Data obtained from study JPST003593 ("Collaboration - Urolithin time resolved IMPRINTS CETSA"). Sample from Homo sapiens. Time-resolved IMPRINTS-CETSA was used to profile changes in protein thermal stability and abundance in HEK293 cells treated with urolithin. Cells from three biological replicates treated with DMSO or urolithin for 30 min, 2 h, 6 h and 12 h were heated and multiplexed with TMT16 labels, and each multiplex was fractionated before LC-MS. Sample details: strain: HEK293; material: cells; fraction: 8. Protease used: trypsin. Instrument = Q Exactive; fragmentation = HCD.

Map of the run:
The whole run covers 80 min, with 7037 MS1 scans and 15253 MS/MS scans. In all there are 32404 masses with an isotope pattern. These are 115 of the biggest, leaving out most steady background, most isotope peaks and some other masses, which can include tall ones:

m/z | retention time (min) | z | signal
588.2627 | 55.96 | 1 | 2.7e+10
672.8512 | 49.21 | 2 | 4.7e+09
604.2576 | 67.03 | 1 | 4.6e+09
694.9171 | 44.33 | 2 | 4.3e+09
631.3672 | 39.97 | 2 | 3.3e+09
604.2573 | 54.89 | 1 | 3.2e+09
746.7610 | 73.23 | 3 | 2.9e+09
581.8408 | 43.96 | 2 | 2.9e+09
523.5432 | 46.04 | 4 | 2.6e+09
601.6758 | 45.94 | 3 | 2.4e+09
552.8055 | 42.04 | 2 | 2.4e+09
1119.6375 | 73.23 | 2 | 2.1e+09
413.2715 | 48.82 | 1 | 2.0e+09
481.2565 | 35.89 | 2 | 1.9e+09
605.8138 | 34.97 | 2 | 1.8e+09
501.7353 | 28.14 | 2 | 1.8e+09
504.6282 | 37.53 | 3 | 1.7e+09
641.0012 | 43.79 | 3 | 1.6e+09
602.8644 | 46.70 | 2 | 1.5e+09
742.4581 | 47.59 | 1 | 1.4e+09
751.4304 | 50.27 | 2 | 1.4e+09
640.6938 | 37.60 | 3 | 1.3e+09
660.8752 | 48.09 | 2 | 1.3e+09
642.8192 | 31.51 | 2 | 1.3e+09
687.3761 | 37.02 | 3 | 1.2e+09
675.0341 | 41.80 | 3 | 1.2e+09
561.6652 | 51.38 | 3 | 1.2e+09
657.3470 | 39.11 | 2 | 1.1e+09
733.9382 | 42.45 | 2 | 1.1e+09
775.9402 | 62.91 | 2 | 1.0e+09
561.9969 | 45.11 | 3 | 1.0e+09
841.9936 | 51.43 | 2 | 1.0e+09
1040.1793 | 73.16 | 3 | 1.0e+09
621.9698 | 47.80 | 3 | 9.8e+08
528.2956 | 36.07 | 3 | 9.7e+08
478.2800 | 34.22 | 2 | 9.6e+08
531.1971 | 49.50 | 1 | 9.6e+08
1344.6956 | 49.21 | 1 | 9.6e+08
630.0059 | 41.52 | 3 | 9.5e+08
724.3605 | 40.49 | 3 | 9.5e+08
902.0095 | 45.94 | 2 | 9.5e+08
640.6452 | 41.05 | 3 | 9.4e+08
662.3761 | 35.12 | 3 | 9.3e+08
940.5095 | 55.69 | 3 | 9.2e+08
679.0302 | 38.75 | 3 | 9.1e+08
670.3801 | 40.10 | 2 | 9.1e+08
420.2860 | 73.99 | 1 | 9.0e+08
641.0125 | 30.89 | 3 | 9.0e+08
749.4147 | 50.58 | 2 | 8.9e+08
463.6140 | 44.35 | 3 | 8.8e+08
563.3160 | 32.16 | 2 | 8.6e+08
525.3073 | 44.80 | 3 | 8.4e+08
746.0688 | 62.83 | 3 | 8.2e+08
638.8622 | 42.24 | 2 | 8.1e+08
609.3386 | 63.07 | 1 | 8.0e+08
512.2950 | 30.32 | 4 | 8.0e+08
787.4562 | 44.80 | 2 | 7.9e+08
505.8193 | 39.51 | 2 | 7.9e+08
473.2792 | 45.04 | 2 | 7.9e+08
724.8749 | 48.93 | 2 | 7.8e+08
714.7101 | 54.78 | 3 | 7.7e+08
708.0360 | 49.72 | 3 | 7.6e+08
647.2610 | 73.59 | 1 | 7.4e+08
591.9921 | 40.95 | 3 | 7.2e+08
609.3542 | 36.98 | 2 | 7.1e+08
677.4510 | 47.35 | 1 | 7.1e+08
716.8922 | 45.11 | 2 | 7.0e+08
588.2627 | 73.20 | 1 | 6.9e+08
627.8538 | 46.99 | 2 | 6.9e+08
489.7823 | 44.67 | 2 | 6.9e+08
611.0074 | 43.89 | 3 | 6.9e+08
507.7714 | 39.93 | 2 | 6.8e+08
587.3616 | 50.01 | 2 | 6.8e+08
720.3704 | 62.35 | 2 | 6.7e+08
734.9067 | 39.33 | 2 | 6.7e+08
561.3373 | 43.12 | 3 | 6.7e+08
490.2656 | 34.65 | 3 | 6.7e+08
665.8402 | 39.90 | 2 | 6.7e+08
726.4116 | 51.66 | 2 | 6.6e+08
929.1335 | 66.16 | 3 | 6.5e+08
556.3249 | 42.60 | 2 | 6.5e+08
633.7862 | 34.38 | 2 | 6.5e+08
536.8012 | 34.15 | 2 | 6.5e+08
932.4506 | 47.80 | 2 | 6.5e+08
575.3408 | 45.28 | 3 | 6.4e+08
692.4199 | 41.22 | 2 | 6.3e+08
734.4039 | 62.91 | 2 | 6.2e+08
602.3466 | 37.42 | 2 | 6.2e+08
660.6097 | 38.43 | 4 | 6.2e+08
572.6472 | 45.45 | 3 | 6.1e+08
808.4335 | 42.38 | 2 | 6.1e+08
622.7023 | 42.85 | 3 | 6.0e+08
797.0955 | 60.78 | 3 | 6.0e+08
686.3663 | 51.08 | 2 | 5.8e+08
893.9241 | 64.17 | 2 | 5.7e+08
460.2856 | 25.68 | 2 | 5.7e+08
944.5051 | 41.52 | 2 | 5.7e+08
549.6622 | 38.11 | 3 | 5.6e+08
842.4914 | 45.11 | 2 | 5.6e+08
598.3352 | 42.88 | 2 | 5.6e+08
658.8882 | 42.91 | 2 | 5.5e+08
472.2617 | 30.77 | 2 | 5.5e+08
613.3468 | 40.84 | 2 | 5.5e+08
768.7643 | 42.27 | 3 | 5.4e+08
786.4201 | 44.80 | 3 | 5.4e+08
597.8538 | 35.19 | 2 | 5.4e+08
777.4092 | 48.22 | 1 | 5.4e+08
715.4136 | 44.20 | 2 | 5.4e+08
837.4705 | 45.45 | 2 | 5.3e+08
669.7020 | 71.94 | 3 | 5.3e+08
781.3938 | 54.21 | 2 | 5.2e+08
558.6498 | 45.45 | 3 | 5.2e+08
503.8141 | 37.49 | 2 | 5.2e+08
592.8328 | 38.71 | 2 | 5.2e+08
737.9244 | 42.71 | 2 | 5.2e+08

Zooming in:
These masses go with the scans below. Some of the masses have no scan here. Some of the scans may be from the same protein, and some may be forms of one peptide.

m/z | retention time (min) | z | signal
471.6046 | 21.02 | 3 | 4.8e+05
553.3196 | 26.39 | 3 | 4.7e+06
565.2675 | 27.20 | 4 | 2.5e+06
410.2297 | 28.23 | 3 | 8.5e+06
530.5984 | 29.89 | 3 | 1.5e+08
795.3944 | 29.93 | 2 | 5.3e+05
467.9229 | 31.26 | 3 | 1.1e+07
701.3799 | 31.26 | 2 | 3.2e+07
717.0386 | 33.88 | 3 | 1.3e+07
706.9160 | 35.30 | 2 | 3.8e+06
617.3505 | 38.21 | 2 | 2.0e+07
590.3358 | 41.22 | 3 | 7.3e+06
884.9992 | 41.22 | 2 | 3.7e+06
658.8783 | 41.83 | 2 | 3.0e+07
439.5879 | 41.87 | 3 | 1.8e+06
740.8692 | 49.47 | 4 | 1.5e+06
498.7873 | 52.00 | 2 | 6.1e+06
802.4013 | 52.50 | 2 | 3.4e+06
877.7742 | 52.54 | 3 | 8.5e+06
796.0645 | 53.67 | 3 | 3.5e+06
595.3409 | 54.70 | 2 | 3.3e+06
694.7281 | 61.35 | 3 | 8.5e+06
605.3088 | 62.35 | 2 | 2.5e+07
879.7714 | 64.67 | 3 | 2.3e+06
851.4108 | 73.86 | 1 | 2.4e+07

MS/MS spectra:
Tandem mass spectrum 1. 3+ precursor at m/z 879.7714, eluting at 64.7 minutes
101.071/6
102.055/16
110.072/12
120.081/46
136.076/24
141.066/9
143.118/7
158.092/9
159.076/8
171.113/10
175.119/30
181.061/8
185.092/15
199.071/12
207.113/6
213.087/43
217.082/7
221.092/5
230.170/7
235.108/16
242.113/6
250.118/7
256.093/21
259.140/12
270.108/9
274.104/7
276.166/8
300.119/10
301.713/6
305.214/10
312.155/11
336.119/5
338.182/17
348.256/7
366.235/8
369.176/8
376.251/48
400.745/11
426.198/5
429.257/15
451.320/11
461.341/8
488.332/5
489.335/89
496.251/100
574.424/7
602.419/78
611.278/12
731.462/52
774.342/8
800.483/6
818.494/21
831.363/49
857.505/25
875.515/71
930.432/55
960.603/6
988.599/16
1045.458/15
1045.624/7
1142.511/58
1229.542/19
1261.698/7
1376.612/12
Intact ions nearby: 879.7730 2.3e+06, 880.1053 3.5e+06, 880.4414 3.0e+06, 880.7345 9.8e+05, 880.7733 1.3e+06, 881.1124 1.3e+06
Identified fragments:
175.119	y1
276.166	y2
496.251	y4
611.278	y5
774.342	y6
831.363	y7
930.432	y8
1045.458	y9
1142.511	y10
1229.542	y11
1376.612	y12
376.251	b1
489.335	b2
602.419	b3
731.462	b4
818.494	b5
875.515	b6
988.599	b7
1045.624	b8
1261.698	b10
158.092	y1-NH3
259.140	y2-NH3
800.483	b5-H2O
857.505	b6-H2O
348.256	a1
461.341	a2
574.424	a3
960.603	a7
141.066	GT-H2O internal
143.118	GL-CO internal
159.076	GT internal
171.113	GL internal
185.092	SP internal
199.071	ES-H2O internal
207.113	FS-CO internal
213.087	PD internal
217.082	ES internal
221.092	GY internal
235.108	FS internal
256.093	ESG-H2O internal
274.104	ESG internal
300.119	SPD internal
312.155	PDV internal
336.119	GYN[Deamidated] internal
369.176	PDVG internal
102.055	imm. E
120.081	imm. F
136.076	imm. Y
305.214	intact tag
Plausible peptides:
#1 [TMTpro]-ALIESGLGTDFSPDVGYN[Deamidated]GYTR: 0.99

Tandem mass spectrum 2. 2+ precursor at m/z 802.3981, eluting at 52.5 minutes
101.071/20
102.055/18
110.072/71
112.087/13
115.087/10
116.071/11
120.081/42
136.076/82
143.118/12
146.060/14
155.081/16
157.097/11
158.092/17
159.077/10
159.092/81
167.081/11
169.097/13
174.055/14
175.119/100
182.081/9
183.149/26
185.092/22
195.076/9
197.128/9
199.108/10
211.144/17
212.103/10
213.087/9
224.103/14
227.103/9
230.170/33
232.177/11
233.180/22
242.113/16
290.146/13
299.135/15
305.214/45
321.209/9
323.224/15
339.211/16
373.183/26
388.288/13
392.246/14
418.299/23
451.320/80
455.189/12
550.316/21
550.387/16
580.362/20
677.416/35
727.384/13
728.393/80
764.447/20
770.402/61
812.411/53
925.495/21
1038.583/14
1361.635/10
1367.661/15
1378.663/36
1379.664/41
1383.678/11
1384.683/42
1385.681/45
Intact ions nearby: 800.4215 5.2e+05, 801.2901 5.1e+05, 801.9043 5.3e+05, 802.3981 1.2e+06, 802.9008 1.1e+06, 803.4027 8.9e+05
Identified fragments:
175.119	y1
290.146	y2
392.246	b1
550.316	b3
812.411	b5
925.495	b6
1038.583	b7
158.092	y1-NH3
373.183	y3-CH4SO
728.393	y6-CH4SO
770.402	precursor-CH4SO++
102.055	imm. E
112.087	imm. R-NH3
120.081	imm. F
305.214	intact tag
Plausible peptides:
#1 [TMTpro]-SGTFDLLEM[Oxidation]DR: 0.75

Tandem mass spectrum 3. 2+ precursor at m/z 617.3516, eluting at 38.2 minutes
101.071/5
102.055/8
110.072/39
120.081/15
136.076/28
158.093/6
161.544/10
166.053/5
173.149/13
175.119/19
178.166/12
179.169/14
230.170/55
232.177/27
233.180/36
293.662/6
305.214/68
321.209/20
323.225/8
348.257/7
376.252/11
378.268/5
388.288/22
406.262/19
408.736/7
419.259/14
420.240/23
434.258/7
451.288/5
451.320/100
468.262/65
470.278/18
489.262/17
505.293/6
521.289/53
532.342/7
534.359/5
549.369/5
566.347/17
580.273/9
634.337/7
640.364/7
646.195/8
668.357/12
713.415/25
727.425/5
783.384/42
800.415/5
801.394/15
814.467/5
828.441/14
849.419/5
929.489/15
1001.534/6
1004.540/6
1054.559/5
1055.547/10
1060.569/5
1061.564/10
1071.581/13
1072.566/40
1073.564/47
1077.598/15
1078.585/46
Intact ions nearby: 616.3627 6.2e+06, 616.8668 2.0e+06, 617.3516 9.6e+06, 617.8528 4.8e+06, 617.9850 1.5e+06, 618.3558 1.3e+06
Identified fragments: -
Plausible peptides: no peptide assigned

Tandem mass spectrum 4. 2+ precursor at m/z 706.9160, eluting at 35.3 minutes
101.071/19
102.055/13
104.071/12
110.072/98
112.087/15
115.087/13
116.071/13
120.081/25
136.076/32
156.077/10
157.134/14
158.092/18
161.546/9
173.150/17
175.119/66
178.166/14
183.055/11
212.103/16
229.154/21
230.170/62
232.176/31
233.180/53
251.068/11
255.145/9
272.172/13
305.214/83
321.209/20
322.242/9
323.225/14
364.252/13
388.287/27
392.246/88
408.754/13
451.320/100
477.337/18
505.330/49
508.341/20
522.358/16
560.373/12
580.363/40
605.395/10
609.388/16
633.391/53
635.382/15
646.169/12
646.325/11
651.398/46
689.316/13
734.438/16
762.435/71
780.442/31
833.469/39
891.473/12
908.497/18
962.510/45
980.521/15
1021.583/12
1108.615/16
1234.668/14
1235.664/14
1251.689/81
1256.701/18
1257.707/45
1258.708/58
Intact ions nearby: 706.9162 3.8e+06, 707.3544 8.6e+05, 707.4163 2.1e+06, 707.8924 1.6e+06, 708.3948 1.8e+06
Identified fragments:
451.320	y1
580.363	y2
651.398	y3
780.442	y4
908.497	y5
1021.583	y6
392.246	b1
505.330	b2
633.391	b3
762.435	b4
833.469	b5
962.510	b6
891.473	y5-NH3
364.252	a1
477.337	a2
605.395	a3
734.438	a4
101.071	imm. Q
102.055	imm. E
305.214	intact tag
Plausible peptides:
#1 [TMTpro]-SLQEAEK[TMTpro]: 0.99

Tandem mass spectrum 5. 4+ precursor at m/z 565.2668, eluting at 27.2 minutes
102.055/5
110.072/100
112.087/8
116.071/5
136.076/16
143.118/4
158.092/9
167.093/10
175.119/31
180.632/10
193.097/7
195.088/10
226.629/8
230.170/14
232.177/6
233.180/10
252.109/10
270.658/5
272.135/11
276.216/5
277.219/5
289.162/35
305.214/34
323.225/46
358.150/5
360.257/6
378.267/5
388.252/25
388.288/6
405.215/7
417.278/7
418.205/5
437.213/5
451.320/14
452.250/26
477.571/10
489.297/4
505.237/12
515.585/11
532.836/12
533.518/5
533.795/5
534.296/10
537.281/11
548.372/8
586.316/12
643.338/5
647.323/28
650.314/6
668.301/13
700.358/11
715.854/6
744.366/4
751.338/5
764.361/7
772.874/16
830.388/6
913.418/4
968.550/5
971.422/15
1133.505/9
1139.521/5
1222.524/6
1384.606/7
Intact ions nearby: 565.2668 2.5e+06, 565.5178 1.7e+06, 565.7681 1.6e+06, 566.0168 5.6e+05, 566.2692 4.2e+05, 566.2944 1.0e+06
Identified fragments: -
Plausible peptides: no reliable match

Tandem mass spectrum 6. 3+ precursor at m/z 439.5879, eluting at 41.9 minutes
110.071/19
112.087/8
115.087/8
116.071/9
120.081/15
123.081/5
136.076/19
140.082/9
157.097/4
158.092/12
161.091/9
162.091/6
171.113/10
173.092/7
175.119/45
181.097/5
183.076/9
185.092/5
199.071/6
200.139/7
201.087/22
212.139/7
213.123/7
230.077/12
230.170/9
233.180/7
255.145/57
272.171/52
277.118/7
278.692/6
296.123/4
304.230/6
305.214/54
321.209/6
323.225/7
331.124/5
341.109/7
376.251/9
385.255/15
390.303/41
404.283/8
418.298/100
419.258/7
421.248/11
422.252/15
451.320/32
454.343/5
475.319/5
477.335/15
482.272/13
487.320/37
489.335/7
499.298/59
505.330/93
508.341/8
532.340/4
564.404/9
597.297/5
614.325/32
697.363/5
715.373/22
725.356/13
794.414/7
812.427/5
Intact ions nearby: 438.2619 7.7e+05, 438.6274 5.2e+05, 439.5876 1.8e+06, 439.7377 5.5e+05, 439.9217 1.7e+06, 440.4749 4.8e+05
Identified fragments:
175.119	y1
272.171	y2
385.255	y3
499.298	y4
614.325	y5
715.373	y6
812.427	y7
418.298	b1
505.330	b2
158.092	y1-NH3
255.145	y2-NH3
482.272	y4-NH3
597.297	y5-NH3
697.363	y6-H2O
794.414	y7-H2O
487.320	b2-H2O
390.303	a1
477.335	a2
157.097	SP-CO internal
185.092	SP internal
230.077	DN internal
331.124	TDN internal
112.087	imm. R-NH3
305.214	intact tag
Plausible peptides:
#1 [TMTpro]-LSPTDNLPR: 0.99

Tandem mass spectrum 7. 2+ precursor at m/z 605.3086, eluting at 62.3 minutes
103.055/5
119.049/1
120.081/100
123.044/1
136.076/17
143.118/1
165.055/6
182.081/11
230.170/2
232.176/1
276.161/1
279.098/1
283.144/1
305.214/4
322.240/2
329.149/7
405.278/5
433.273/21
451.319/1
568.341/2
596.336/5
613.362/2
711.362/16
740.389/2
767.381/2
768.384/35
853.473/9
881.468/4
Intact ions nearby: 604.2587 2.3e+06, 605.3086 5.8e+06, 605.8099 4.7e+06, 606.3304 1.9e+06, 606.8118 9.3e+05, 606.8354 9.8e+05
Identified fragments:
182.081	y1
329.149	y2
433.273	b1
596.336	b2
711.362	b3
768.384	b4
881.468	b5
405.278	a1
568.341	a2
740.389	a4
853.473	a5
279.098	YD internal
120.081	imm. F
136.076	imm. Y
305.214	intact tag
Plausible peptides:
#1 [TMTpro]-QYDGIFY: 0.99

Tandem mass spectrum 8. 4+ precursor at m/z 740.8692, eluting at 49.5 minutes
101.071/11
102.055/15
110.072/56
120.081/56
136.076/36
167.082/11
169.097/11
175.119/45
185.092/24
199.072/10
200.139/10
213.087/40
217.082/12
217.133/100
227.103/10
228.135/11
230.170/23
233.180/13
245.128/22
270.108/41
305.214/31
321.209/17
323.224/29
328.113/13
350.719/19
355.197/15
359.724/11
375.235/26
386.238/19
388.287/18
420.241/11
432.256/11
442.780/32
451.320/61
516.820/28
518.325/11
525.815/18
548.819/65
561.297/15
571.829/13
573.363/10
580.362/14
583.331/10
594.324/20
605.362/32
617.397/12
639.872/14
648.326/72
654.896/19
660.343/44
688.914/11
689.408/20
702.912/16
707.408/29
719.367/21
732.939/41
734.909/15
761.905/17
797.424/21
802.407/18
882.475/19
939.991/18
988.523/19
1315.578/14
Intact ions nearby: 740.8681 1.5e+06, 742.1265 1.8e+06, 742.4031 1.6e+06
Identified fragments:
175.119	y1
375.235	y3
561.297	y5
719.367	y7
442.780	b2++
548.819	b4++
605.362	b5++
654.896	b6++
734.909	b7++
802.407	y8-CH4SO
1315.578	y13-CH4SO
305.214	intact tag
Plausible peptides:
#1 [TMTpro]-M[Oxidation]K[TMTpro]PDIVC[Carbamidomethyl]IPDDADM[Oxidation]GTADSLR: 0.90

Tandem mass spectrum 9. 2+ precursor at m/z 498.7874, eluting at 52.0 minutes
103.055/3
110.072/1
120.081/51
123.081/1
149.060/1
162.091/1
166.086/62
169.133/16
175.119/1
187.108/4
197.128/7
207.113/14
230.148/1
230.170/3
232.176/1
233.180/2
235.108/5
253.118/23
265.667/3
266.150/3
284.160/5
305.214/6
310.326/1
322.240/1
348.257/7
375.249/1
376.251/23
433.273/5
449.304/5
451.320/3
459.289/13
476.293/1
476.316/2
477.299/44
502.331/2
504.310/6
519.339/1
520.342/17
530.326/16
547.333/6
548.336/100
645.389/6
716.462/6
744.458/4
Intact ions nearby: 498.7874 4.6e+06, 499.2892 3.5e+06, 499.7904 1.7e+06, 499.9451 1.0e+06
Identified fragments:
166.086	y1
253.118	y2
376.251	b1
477.299	b2
548.336	b3
645.389	b4
744.458	b5
235.108	y2-H2O
459.289	b2-H2O
530.326	b3-H2O
348.257	a1
449.304	a2
520.342	a3
716.462	a5
169.133	PV-CO internal
187.108	VS internal
197.128	PV internal
266.150	PVS-H2O internal
284.160	PVS internal
120.081	imm. F
305.214	intact tag
Plausible peptides:
#1 [TMTpro]-ATAPVSF: 0.99

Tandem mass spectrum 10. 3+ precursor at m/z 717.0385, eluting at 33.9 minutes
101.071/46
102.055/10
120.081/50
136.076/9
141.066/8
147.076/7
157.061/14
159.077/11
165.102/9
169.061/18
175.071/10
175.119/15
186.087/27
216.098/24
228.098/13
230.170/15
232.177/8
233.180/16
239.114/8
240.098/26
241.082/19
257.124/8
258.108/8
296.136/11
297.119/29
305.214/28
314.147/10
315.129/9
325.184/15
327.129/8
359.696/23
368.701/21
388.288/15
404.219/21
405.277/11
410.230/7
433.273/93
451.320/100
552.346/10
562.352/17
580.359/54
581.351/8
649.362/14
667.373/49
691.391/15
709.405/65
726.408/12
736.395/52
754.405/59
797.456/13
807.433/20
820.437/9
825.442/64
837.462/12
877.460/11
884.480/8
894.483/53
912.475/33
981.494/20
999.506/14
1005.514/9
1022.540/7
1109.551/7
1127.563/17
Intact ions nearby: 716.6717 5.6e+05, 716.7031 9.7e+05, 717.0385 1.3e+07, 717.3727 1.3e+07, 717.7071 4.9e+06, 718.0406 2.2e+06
Identified fragments:
451.320	y1
580.359	y2
709.405	y3
837.462	y4
894.483	y5
1022.540	y6
433.273	b1
667.373	b3
754.405	b4
825.442	b5
912.475	b6
999.506	b7
1127.563	b8
562.352	y2-H2O
691.391	y3-H2O
820.437	y4-NH3
410.230	y4-H2O++
877.460	y5-NH3
1005.514	y6-NH3
649.362	b3-H2O
736.395	b4-H2O
807.433	b5-H2O
981.494	b7-H2O
1109.551	b8-H2O
405.277	a1
552.346	a2
726.408	a4
884.480	a6
141.066	SA-H2O internal
147.076	SS-CO internal
157.061	SS-H2O internal
159.077	SA internal
175.071	SS internal
186.087	QG internal
216.098	SQ internal
240.098	QE-H2O internal
257.124	QQ internal
258.108	QE internal
297.119	GQE-H2O internal
314.147	QQG internal
315.129	GQE internal
101.071	imm. Q
102.055	imm. E
120.081	imm. F
305.214	intact tag
Plausible peptides:
#1 [TMTpro]-QFSSASSQQGQEEK[TMTpro]: 0.99

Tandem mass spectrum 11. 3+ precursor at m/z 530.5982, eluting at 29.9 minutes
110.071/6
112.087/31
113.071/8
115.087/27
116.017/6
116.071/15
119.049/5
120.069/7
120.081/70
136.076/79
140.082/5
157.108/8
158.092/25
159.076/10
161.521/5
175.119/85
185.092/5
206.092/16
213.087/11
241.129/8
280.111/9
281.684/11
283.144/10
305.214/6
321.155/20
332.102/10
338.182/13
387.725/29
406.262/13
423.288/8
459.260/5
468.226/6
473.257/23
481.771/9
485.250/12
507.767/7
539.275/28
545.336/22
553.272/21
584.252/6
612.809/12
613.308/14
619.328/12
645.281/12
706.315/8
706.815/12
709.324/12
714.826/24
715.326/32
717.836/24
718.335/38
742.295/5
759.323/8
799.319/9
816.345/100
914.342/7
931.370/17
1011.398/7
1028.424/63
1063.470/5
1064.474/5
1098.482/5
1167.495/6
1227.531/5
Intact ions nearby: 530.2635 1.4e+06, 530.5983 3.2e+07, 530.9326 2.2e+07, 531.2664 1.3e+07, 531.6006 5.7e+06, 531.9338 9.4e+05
Identified fragments:
175.119	y1
338.182	y2
485.250	y3
645.281	y4
759.323	y5
816.345	y6
931.370	y7
1028.424	y8
406.262	b1
281.684	b2++
387.725	b4++
473.257	b6++
553.272	b7++
157.108	y1-H2O
158.092	y1-NH3
321.155	y2-NH3
468.226	y3-NH3
742.295	y5-NH3
799.319	y6-NH3
914.342	y7-NH3
1011.398	y8-NH3
1167.495	y9-NH3
584.252	y9-NH3++
545.336	b2-NH3
185.092	PD-CO internal
213.087	PD internal
332.102	GNC[Carbamidomethyl] internal
112.087	imm. R-NH3
120.081	imm. F
136.076	imm. Y
305.214	intact tag
Plausible peptides:
#1 [TMTpro]-TRPDGNC[Carbamidomethyl]FYR: 0.99

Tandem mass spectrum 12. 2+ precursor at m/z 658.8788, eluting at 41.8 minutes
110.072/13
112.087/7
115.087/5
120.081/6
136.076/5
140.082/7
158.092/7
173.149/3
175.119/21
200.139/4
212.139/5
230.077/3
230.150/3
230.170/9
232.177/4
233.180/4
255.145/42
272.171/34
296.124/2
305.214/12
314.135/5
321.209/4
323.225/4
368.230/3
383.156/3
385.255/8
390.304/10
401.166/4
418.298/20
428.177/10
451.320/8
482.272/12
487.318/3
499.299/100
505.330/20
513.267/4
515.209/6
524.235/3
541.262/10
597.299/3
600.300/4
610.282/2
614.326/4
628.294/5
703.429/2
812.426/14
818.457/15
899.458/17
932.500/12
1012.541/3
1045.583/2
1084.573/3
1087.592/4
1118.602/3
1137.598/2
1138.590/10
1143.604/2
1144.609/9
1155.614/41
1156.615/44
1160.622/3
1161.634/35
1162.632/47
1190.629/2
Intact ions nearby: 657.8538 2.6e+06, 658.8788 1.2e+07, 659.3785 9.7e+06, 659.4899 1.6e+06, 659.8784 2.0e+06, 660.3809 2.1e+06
The same neutral mass as scan 6, at another charge and at about the same time. Shared peaks include scan 6's b1, b2, y1, y2, y3, y4, y5 and y7.
Identified fragments:
175.119	y1
272.171	y2
385.255	y3
499.299	y4
614.326	y5
812.426	y7
899.458	y8
418.298	b1
505.330	b2
703.429	b4
818.457	b5
932.500	b6
1045.583	b7
158.092	y1-NH3
255.145	y2-NH3
368.230	y3-NH3
482.272	y4-NH3
597.299	y5-NH3
487.318	b2-H2O
390.304	a1
230.077	DN internal
296.124	PTD-H2O internal
314.135	PTD internal
401.166	SPTD internal
428.177	PTDN internal
541.262	PTDNL internal
112.087	imm. R-NH3
305.214	intact tag
Plausible peptides:
#1 [TMTpro]-LSPTDNLPR: 0.99

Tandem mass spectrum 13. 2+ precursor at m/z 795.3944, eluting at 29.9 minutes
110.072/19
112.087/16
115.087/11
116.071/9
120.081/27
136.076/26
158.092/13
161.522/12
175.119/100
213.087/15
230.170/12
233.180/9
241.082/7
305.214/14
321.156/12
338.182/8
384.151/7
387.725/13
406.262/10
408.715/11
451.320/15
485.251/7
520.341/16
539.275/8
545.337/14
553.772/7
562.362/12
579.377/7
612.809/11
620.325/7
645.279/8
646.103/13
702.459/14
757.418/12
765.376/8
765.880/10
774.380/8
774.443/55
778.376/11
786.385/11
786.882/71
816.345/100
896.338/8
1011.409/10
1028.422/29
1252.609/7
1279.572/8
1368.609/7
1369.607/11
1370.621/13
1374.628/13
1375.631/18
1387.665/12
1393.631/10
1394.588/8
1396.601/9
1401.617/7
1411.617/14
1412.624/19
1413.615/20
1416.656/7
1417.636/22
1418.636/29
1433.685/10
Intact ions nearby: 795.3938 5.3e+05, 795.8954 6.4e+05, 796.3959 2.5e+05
The same neutral mass as scan 11, at another charge and at about the same time. Shared peaks include that scan's b1, y1, y2, y3, y4, y6 and y8.
Identified fragments:
175.119	y1
338.182	y2
485.251	y3
645.279	y4
816.345	y6
1028.422	y8
406.262	b1
562.362	b2
774.443	b4
1252.609	b8
158.092	y1-NH3
321.156	y2-NH3
545.337	b2-NH3
757.418	b4-NH3
786.385	precursor-H2O++
786.882	precursor-NH3++
213.087	PD internal
384.151	PDGN internal
112.087	imm. R-NH3
120.081	imm. F
136.076	imm. Y
305.214	intact tag
Plausible peptides:
#1 [TMTpro]-TRPDGNC[Carbamidomethyl]FYR: 0.99

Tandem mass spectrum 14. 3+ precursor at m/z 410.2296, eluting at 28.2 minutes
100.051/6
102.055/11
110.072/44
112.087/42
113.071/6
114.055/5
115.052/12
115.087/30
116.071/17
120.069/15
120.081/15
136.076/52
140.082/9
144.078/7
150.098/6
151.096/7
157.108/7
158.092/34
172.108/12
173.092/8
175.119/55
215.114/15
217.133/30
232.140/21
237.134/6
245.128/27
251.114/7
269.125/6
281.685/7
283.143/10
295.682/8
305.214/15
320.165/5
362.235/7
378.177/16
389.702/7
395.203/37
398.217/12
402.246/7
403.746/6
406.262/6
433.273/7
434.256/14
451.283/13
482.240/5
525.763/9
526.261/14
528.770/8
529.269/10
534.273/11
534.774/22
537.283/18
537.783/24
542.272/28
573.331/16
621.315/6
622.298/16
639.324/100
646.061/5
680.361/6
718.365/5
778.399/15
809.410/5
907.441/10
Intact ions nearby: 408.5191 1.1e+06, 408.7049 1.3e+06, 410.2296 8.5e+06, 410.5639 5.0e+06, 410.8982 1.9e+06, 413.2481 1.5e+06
Identified fragments:
175.119	y1
232.140	y2
395.203	y3
542.272	y4
639.324	y5
320.165	y5++
398.217	y6++
434.256	b1
295.682	b2++
157.108	y1-H2O
158.092	y1-NH3
215.114	y2-NH3
378.177	y3-NH3
622.298	y5-NH3
778.399	y6-NH3
389.702	y6-NH3++
573.331	b2-NH3
406.262	a1
217.133	PF-CO internal
245.128	PF internal
102.055	imm. E
112.087	imm. R-NH3
120.081	imm. F
136.076	imm. Y
305.214	intact tag
Plausible peptides:
#1 [TMTpro]-ERPFYGR: 0.99

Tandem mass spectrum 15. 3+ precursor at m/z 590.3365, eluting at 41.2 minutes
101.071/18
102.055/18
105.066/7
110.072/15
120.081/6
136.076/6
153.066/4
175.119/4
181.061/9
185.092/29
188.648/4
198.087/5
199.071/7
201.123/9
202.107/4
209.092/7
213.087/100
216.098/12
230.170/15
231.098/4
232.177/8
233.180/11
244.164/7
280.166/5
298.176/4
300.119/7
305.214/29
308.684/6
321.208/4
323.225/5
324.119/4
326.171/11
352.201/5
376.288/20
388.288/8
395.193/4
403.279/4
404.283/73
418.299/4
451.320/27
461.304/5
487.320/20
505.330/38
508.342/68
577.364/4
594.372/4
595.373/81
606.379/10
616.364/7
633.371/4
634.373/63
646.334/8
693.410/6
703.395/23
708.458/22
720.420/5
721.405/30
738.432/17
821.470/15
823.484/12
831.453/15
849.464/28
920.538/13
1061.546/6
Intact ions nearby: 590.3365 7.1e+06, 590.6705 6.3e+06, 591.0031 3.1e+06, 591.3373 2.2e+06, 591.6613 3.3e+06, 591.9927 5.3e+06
Identified fragments:
451.320	y1
508.342	y2
595.373	y3
708.458	y4
823.484	y5
920.538	y6
404.283	b1
505.330	b2
634.373	b3
721.405	b4
849.464	b5
1061.546	b7
577.364	y3-H2O
487.320	b2-H2O
616.364	b3-H2O
703.395	b4-H2O
831.453	b5-H2O
376.288	a1
606.379	a3
693.410	a4
821.470	a5
185.092	PD-CO internal
198.087	SQ-H2O internal
201.123	LS internal
213.087	PD internal
216.098	SQ internal
231.098	TE internal
326.171	PDL internal
101.071	imm. Q
102.055	imm. E
305.214	intact tag
Plausible peptides:
#1 [TMTpro]-VTESQPDLSGK[TMTpro]: 0.99

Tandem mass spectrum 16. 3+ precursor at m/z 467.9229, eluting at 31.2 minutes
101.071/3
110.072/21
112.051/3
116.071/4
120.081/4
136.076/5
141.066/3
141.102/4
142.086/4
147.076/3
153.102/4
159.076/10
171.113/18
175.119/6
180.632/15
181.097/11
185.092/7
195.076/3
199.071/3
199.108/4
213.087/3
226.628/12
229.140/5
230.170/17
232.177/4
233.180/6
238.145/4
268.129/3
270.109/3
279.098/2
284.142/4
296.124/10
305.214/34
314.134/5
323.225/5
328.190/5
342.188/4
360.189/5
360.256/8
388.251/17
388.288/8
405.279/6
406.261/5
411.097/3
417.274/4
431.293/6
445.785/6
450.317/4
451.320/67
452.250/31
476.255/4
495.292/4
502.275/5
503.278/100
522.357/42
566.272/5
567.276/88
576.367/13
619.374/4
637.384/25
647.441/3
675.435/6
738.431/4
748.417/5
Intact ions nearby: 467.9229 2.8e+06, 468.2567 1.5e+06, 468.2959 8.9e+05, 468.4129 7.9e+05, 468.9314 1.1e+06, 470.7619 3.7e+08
Identified fragments:
451.320	y1
522.357	y2
637.384	y3
738.431	y4
452.250	b1
567.276	b2
619.374	y3-H2O
503.278	b2-CH4SO
296.124	DPT-H2O internal
314.134	DPT internal
305.214	intact tag
Plausible peptides:
#1 [TMTpro]-M[Oxidation]DPTDAK[TMTpro]: 0.99

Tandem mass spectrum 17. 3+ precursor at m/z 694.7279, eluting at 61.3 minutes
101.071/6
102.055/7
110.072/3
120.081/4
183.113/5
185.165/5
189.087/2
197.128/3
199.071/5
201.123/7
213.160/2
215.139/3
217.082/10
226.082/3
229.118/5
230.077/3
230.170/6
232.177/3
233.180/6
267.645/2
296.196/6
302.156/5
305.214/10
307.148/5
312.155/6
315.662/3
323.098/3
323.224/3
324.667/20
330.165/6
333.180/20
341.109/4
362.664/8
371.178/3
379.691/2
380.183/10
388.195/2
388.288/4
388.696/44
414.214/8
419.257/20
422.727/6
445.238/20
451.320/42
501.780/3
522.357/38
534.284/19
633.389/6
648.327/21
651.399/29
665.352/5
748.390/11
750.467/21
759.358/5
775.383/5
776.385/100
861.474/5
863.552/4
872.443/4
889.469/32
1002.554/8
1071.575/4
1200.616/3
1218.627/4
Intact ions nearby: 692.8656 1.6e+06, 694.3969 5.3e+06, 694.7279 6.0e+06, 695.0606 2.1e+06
Identified fragments: -
Plausible peptides: not identified

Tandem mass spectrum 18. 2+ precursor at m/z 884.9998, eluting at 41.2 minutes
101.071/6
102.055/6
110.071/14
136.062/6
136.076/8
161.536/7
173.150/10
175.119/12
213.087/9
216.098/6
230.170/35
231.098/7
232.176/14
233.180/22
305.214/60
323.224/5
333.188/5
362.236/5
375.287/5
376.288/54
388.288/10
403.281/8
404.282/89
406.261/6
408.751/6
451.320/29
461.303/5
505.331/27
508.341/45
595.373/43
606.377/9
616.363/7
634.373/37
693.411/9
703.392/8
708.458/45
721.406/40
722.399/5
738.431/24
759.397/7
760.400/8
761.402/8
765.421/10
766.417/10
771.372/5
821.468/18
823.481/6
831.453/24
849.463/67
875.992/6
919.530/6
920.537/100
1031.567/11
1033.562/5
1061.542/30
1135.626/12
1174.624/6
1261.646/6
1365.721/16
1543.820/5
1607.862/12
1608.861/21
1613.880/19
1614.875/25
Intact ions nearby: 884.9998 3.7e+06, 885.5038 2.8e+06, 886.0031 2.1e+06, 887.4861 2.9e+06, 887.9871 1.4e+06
Same neutral mass as scan 15, in a different charge state and at about the same time. Shared peaks include scan 15's b5, b7, y1, y2, y3, y4, y5 and y6.
Identified fragments:
451.320	y1
508.341	y2
595.373	y3
708.458	y4
823.481	y5
920.537	y6
1135.626	y8
1365.721	y10
404.282	b1
505.331	b2
634.373	b3
721.406	b4
849.463	b5
1061.542	b7
1174.624	b8
1031.567	y7-NH3
616.363	b3-H2O
703.392	b4-H2O
831.453	b5-H2O
376.288	a1
606.377	a3
693.411	a4
821.468	a5
875.992	precursor-H2O++
213.087	PD internal
216.098	SQ internal
231.098	TE internal
101.071	imm. Q
102.055	imm. E
305.214	intact tag
Plausible peptides:
#1 [TMTpro]-VTESQPDLSGK[TMTpro]: 0.99

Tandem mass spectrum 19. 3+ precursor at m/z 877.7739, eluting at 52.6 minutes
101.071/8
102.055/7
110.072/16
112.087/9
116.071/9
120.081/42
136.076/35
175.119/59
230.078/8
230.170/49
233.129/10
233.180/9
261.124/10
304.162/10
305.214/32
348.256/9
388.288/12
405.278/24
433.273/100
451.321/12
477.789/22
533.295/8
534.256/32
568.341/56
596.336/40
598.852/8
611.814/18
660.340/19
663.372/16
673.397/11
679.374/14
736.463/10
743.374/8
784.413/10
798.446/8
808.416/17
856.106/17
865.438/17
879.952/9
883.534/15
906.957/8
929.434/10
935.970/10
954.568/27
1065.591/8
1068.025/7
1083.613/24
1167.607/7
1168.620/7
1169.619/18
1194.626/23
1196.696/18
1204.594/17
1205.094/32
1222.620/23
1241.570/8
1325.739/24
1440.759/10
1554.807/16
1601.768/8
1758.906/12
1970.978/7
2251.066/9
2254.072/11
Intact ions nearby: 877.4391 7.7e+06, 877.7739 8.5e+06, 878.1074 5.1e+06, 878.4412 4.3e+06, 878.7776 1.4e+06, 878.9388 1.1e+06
Identified fragments:
175.119	y1
304.162	y2
736.463	y3
883.534	y4
954.568	y5
477.789	y5++
1083.613	y6
1196.696	y7
598.852	y7++
1325.739	y8
663.372	y8++
1440.759	y9
1554.807	y10
1758.906	y12
879.952	y12++
433.273	b1
596.336	b2
743.374	b3
929.434	b5
935.970	y13-NH3++
1970.978	y14-CH4SO
679.374	b3-CH4SO
808.416	b4-CH4SO
865.438	b5-CH4SO
1241.570	b8-CH4SO
405.278	a1
568.341	a2
856.106	precursor-CH4SO+++
230.078	ND internal
101.071	imm. Q
102.055	imm. E
112.087	imm. R-NH3
120.081	imm. F
136.076	imm. Y
305.214	intact tag
Plausible peptides:
#1 [TMTpro]-QYM[Oxidation]EGFNDELEAFK[TMTpro]ER via the M+1 peak: 0.99

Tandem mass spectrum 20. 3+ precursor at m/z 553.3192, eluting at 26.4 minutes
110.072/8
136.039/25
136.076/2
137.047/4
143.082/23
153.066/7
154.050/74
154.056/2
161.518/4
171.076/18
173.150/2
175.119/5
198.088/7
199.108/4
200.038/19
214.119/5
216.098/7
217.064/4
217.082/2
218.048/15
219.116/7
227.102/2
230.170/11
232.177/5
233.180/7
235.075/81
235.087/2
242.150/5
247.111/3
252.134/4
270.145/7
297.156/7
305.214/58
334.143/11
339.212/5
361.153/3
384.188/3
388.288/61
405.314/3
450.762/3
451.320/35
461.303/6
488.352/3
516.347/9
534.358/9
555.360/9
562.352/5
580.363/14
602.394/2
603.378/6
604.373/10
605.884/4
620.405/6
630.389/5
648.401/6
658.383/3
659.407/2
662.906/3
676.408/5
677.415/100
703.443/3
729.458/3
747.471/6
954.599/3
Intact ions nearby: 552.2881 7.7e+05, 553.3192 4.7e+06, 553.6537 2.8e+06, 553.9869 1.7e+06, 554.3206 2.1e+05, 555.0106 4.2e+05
Identified fragments:
451.320	y1
580.363	y2
677.415	y3
339.212	y3++
555.360	y4++
605.884	y5++
662.906	y6++
235.075	b2
334.143	b3
562.352	y2-H2O
659.407	y3-H2O
703.443	y7-H2O++
171.076	b2-CH4SO
217.064	b2-H2O
270.145	b3-CH4SO
384.188	b4-CH4SO
361.153	M[Oxidation]VN internal
630.389	NTK[TMTpro]-H2O internal
648.401	NTK[TMTpro] internal
747.471	VNTK[TMTpro] internal
305.214	intact tag
Plausible peptides:
#1 SM[Oxidation]VNTK[TMTpro]PEK[TMTpro]: 0.99

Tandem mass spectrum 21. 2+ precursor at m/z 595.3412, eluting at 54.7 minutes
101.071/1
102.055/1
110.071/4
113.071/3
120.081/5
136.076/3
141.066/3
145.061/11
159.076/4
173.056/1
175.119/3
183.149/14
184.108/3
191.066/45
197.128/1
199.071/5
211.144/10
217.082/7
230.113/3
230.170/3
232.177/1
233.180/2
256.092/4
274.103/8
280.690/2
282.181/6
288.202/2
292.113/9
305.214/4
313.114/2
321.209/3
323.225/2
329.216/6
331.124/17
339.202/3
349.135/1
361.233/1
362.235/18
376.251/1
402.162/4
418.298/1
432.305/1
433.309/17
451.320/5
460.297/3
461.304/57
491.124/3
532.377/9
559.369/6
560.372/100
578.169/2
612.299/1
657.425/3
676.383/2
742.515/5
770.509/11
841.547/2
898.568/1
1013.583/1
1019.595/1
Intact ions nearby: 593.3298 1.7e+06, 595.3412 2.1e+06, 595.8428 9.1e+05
Identified fragments:
191.066	y2
292.113	y3
349.135	y4
362.235	b1
461.304	b2
560.372	b3
657.425	b4
770.509	b5
841.547	b6
898.568	b7
173.056	y2-H2O
274.103	y3-H2O
331.124	y4-H2O
402.162	y5-H2O
612.299	y7-H2O
433.309	a2
532.377	a3
742.515	a5
141.066	GT-H2O internal
159.076	GT internal
183.149	PL-CO internal
197.128	VP internal
199.071	TD-H2O internal
211.144	PL internal
217.082	TD internal
230.113	AGT internal
282.181	PLA internal
339.202	PLAG internal
305.214	intact tag
Plausible peptides:
#1 [TMTpro]-GVVPLAGTDG: 0.99

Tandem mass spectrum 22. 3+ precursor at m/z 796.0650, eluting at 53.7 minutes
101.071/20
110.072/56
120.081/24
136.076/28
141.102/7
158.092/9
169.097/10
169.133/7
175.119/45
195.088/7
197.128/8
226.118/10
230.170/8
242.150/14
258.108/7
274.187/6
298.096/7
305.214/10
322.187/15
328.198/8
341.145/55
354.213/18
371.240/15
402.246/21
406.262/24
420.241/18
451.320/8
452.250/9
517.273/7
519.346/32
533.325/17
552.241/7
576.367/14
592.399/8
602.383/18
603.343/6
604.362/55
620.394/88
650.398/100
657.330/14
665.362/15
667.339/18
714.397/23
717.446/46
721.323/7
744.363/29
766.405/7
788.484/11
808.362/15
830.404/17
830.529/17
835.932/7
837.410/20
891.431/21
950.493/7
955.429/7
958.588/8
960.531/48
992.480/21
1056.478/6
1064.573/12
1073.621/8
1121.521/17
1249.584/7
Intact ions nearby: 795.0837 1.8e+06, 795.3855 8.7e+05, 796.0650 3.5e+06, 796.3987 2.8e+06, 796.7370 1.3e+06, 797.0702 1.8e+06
Identified fragments:
175.119	y1
274.187	y2
402.246	y3
517.273	y4
721.323	y6
808.362	y7
955.429	y8
1056.478	y9
406.262	b1
519.346	b2
620.394	b3
717.446	b4
788.484	b5
960.531	b7
1073.621	b8
158.092	y1-NH3
657.330	y6-CH4SO
744.363	y7-CH4SO
891.431	y8-CH4SO
992.480	y9-CH4SO
1121.521	y10-CH4SO
1249.584	y11-CH4SO
602.383	b3-H2O
592.399	a3
226.118	PAG internal
341.145	PAGD internal
101.071	imm. Q
120.081	imm. F
305.214	intact tag
Plausible peptides:
#1 [TMTpro]-TLTPAGDLQETFSGM[Oxidation]DQVR: 0.99

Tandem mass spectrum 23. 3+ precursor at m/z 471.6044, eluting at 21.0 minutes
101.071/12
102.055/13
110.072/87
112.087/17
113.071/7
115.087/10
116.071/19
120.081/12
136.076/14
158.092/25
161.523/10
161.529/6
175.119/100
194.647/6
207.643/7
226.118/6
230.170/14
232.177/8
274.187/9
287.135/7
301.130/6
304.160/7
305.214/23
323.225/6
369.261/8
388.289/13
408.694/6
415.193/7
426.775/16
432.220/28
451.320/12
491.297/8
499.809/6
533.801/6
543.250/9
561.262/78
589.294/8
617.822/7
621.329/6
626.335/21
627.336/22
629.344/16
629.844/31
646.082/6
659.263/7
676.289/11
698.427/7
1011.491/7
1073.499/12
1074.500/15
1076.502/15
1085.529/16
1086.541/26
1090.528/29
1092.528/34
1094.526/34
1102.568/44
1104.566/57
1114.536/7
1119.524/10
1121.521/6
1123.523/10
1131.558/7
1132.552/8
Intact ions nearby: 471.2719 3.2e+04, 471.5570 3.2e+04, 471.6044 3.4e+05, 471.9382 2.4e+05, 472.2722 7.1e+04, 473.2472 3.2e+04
Identified fragments:
175.119	y1
304.160	y2
432.220	y4
561.262	y5
676.289	y6
369.261	b1++
426.775	b2++
491.297	b3++
158.092	y1-NH3
287.135	y2-NH3
415.193	y4-NH3
543.250	y5-H2O
659.263	y6-NH3
102.055	imm. E
112.087	imm. R-NH3
305.214	intact tag
Plausible peptides:
#1 [TMTpro]-K[TMTpro]DEAGER: 0.98

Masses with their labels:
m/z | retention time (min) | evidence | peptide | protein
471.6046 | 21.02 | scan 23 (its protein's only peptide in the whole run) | [TMTpro]-K[TMTpro]DEAGER | PMFBP1 (rests on one peptide)
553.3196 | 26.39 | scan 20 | SM[Oxidation]VNTK[TMTpro]PEK[TMTpro] | CDC37
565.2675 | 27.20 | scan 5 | unassigned | -
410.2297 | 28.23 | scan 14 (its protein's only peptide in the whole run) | [TMTpro]-ERPFYGR | NME3 (rests on one peptide)
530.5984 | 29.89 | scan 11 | [TMTpro]-TRPDGNC[Carbamidomethyl]FYR | OTUB1
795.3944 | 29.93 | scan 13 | [TMTpro]-TRPDGNC[Carbamidomethyl]FYR | OTUB1
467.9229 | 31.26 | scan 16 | [TMTpro]-M[Oxidation]DPTDAK[TMTpro] | CDC37
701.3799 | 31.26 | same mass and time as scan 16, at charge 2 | [TMTpro]-M[Oxidation]DPTDAK[TMTpro] | CDC37
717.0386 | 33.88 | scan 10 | [TMTpro]-QFSSASSQQGQEEK[TMTpro] | EIF2B3
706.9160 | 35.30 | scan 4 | [TMTpro]-SLQEAEK[TMTpro] | BROX
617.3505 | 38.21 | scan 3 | unassigned | -
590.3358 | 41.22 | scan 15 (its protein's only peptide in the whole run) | [TMTpro]-VTESQPDLSGK[TMTpro] | EIF2B1 (rests on one peptide)
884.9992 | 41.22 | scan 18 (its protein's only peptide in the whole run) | [TMTpro]-VTESQPDLSGK[TMTpro] | EIF2B1 (rests on one peptide)
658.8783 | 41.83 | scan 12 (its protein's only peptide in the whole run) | [TMTpro]-LSPTDNLPR | CNP (rests on one peptide)
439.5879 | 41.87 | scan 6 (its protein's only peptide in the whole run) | [TMTpro]-LSPTDNLPR | CNP (rests on one peptide)
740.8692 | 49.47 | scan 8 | [TMTpro]-M[Oxidation]K[TMTpro]PDIVC[Carbamidomethyl]IPDDADM[Oxidation]GTADSLR | EIF2B3
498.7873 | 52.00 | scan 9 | [TMTpro]-ATAPVSF | BROX
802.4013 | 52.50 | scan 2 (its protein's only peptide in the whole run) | [TMTpro]-SGTFDLLEM[Oxidation]DR (uncertain) | PANK4, if the peptide is right (rests on one peptide)
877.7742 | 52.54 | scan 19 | [TMTpro]-QYM[Oxidation]EGFNDELEAFK[TMTpro]ER via the M+1 peak | CDC37
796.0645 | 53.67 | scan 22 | [TMTpro]-TLTPAGDLQETFSGM[Oxidation]DQVR | PITRM1
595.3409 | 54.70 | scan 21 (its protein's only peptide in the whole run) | [TMTpro]-GVVPLAGTDG | ALDOC (rests on one peptide)
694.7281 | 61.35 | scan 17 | unassigned | -
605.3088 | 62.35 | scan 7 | [TMTpro]-QYDGIFY | NIPSNAP3A
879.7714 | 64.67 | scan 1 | [TMTpro]-ALIESGLGTDFSPDVGYN[Deamidated]GYTR | PITRM1
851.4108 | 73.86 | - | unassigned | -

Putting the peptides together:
- Scans 1 and 22: 2 peptides of Presequence protease, mitochondrial (PITRM1, Q5JRX3). These scans cover residues 364-385 and 729-747 of its 1037 residues.
- Scans 4 and 9: 2 peptides of BRO1 domain-containing protein BROX (BROX, Q5VW32). These scans cover residues 12-18 and 273-279 of its 411 residues.
- Scans 8 and 10: 2 peptides of Translation initiation factor eIF2B subunit gamma (EIF2B3, Q9NR50). These scans cover residues 71-91 and 236-249 of its 452 residues.
- Scans 16, 19 and 20: 3 peptides of Hsp90 co-chaperone Cdc37 (CDC37, Q16543). These scans cover residues 127-135, 247-262 and 324-330 of its 378 residues.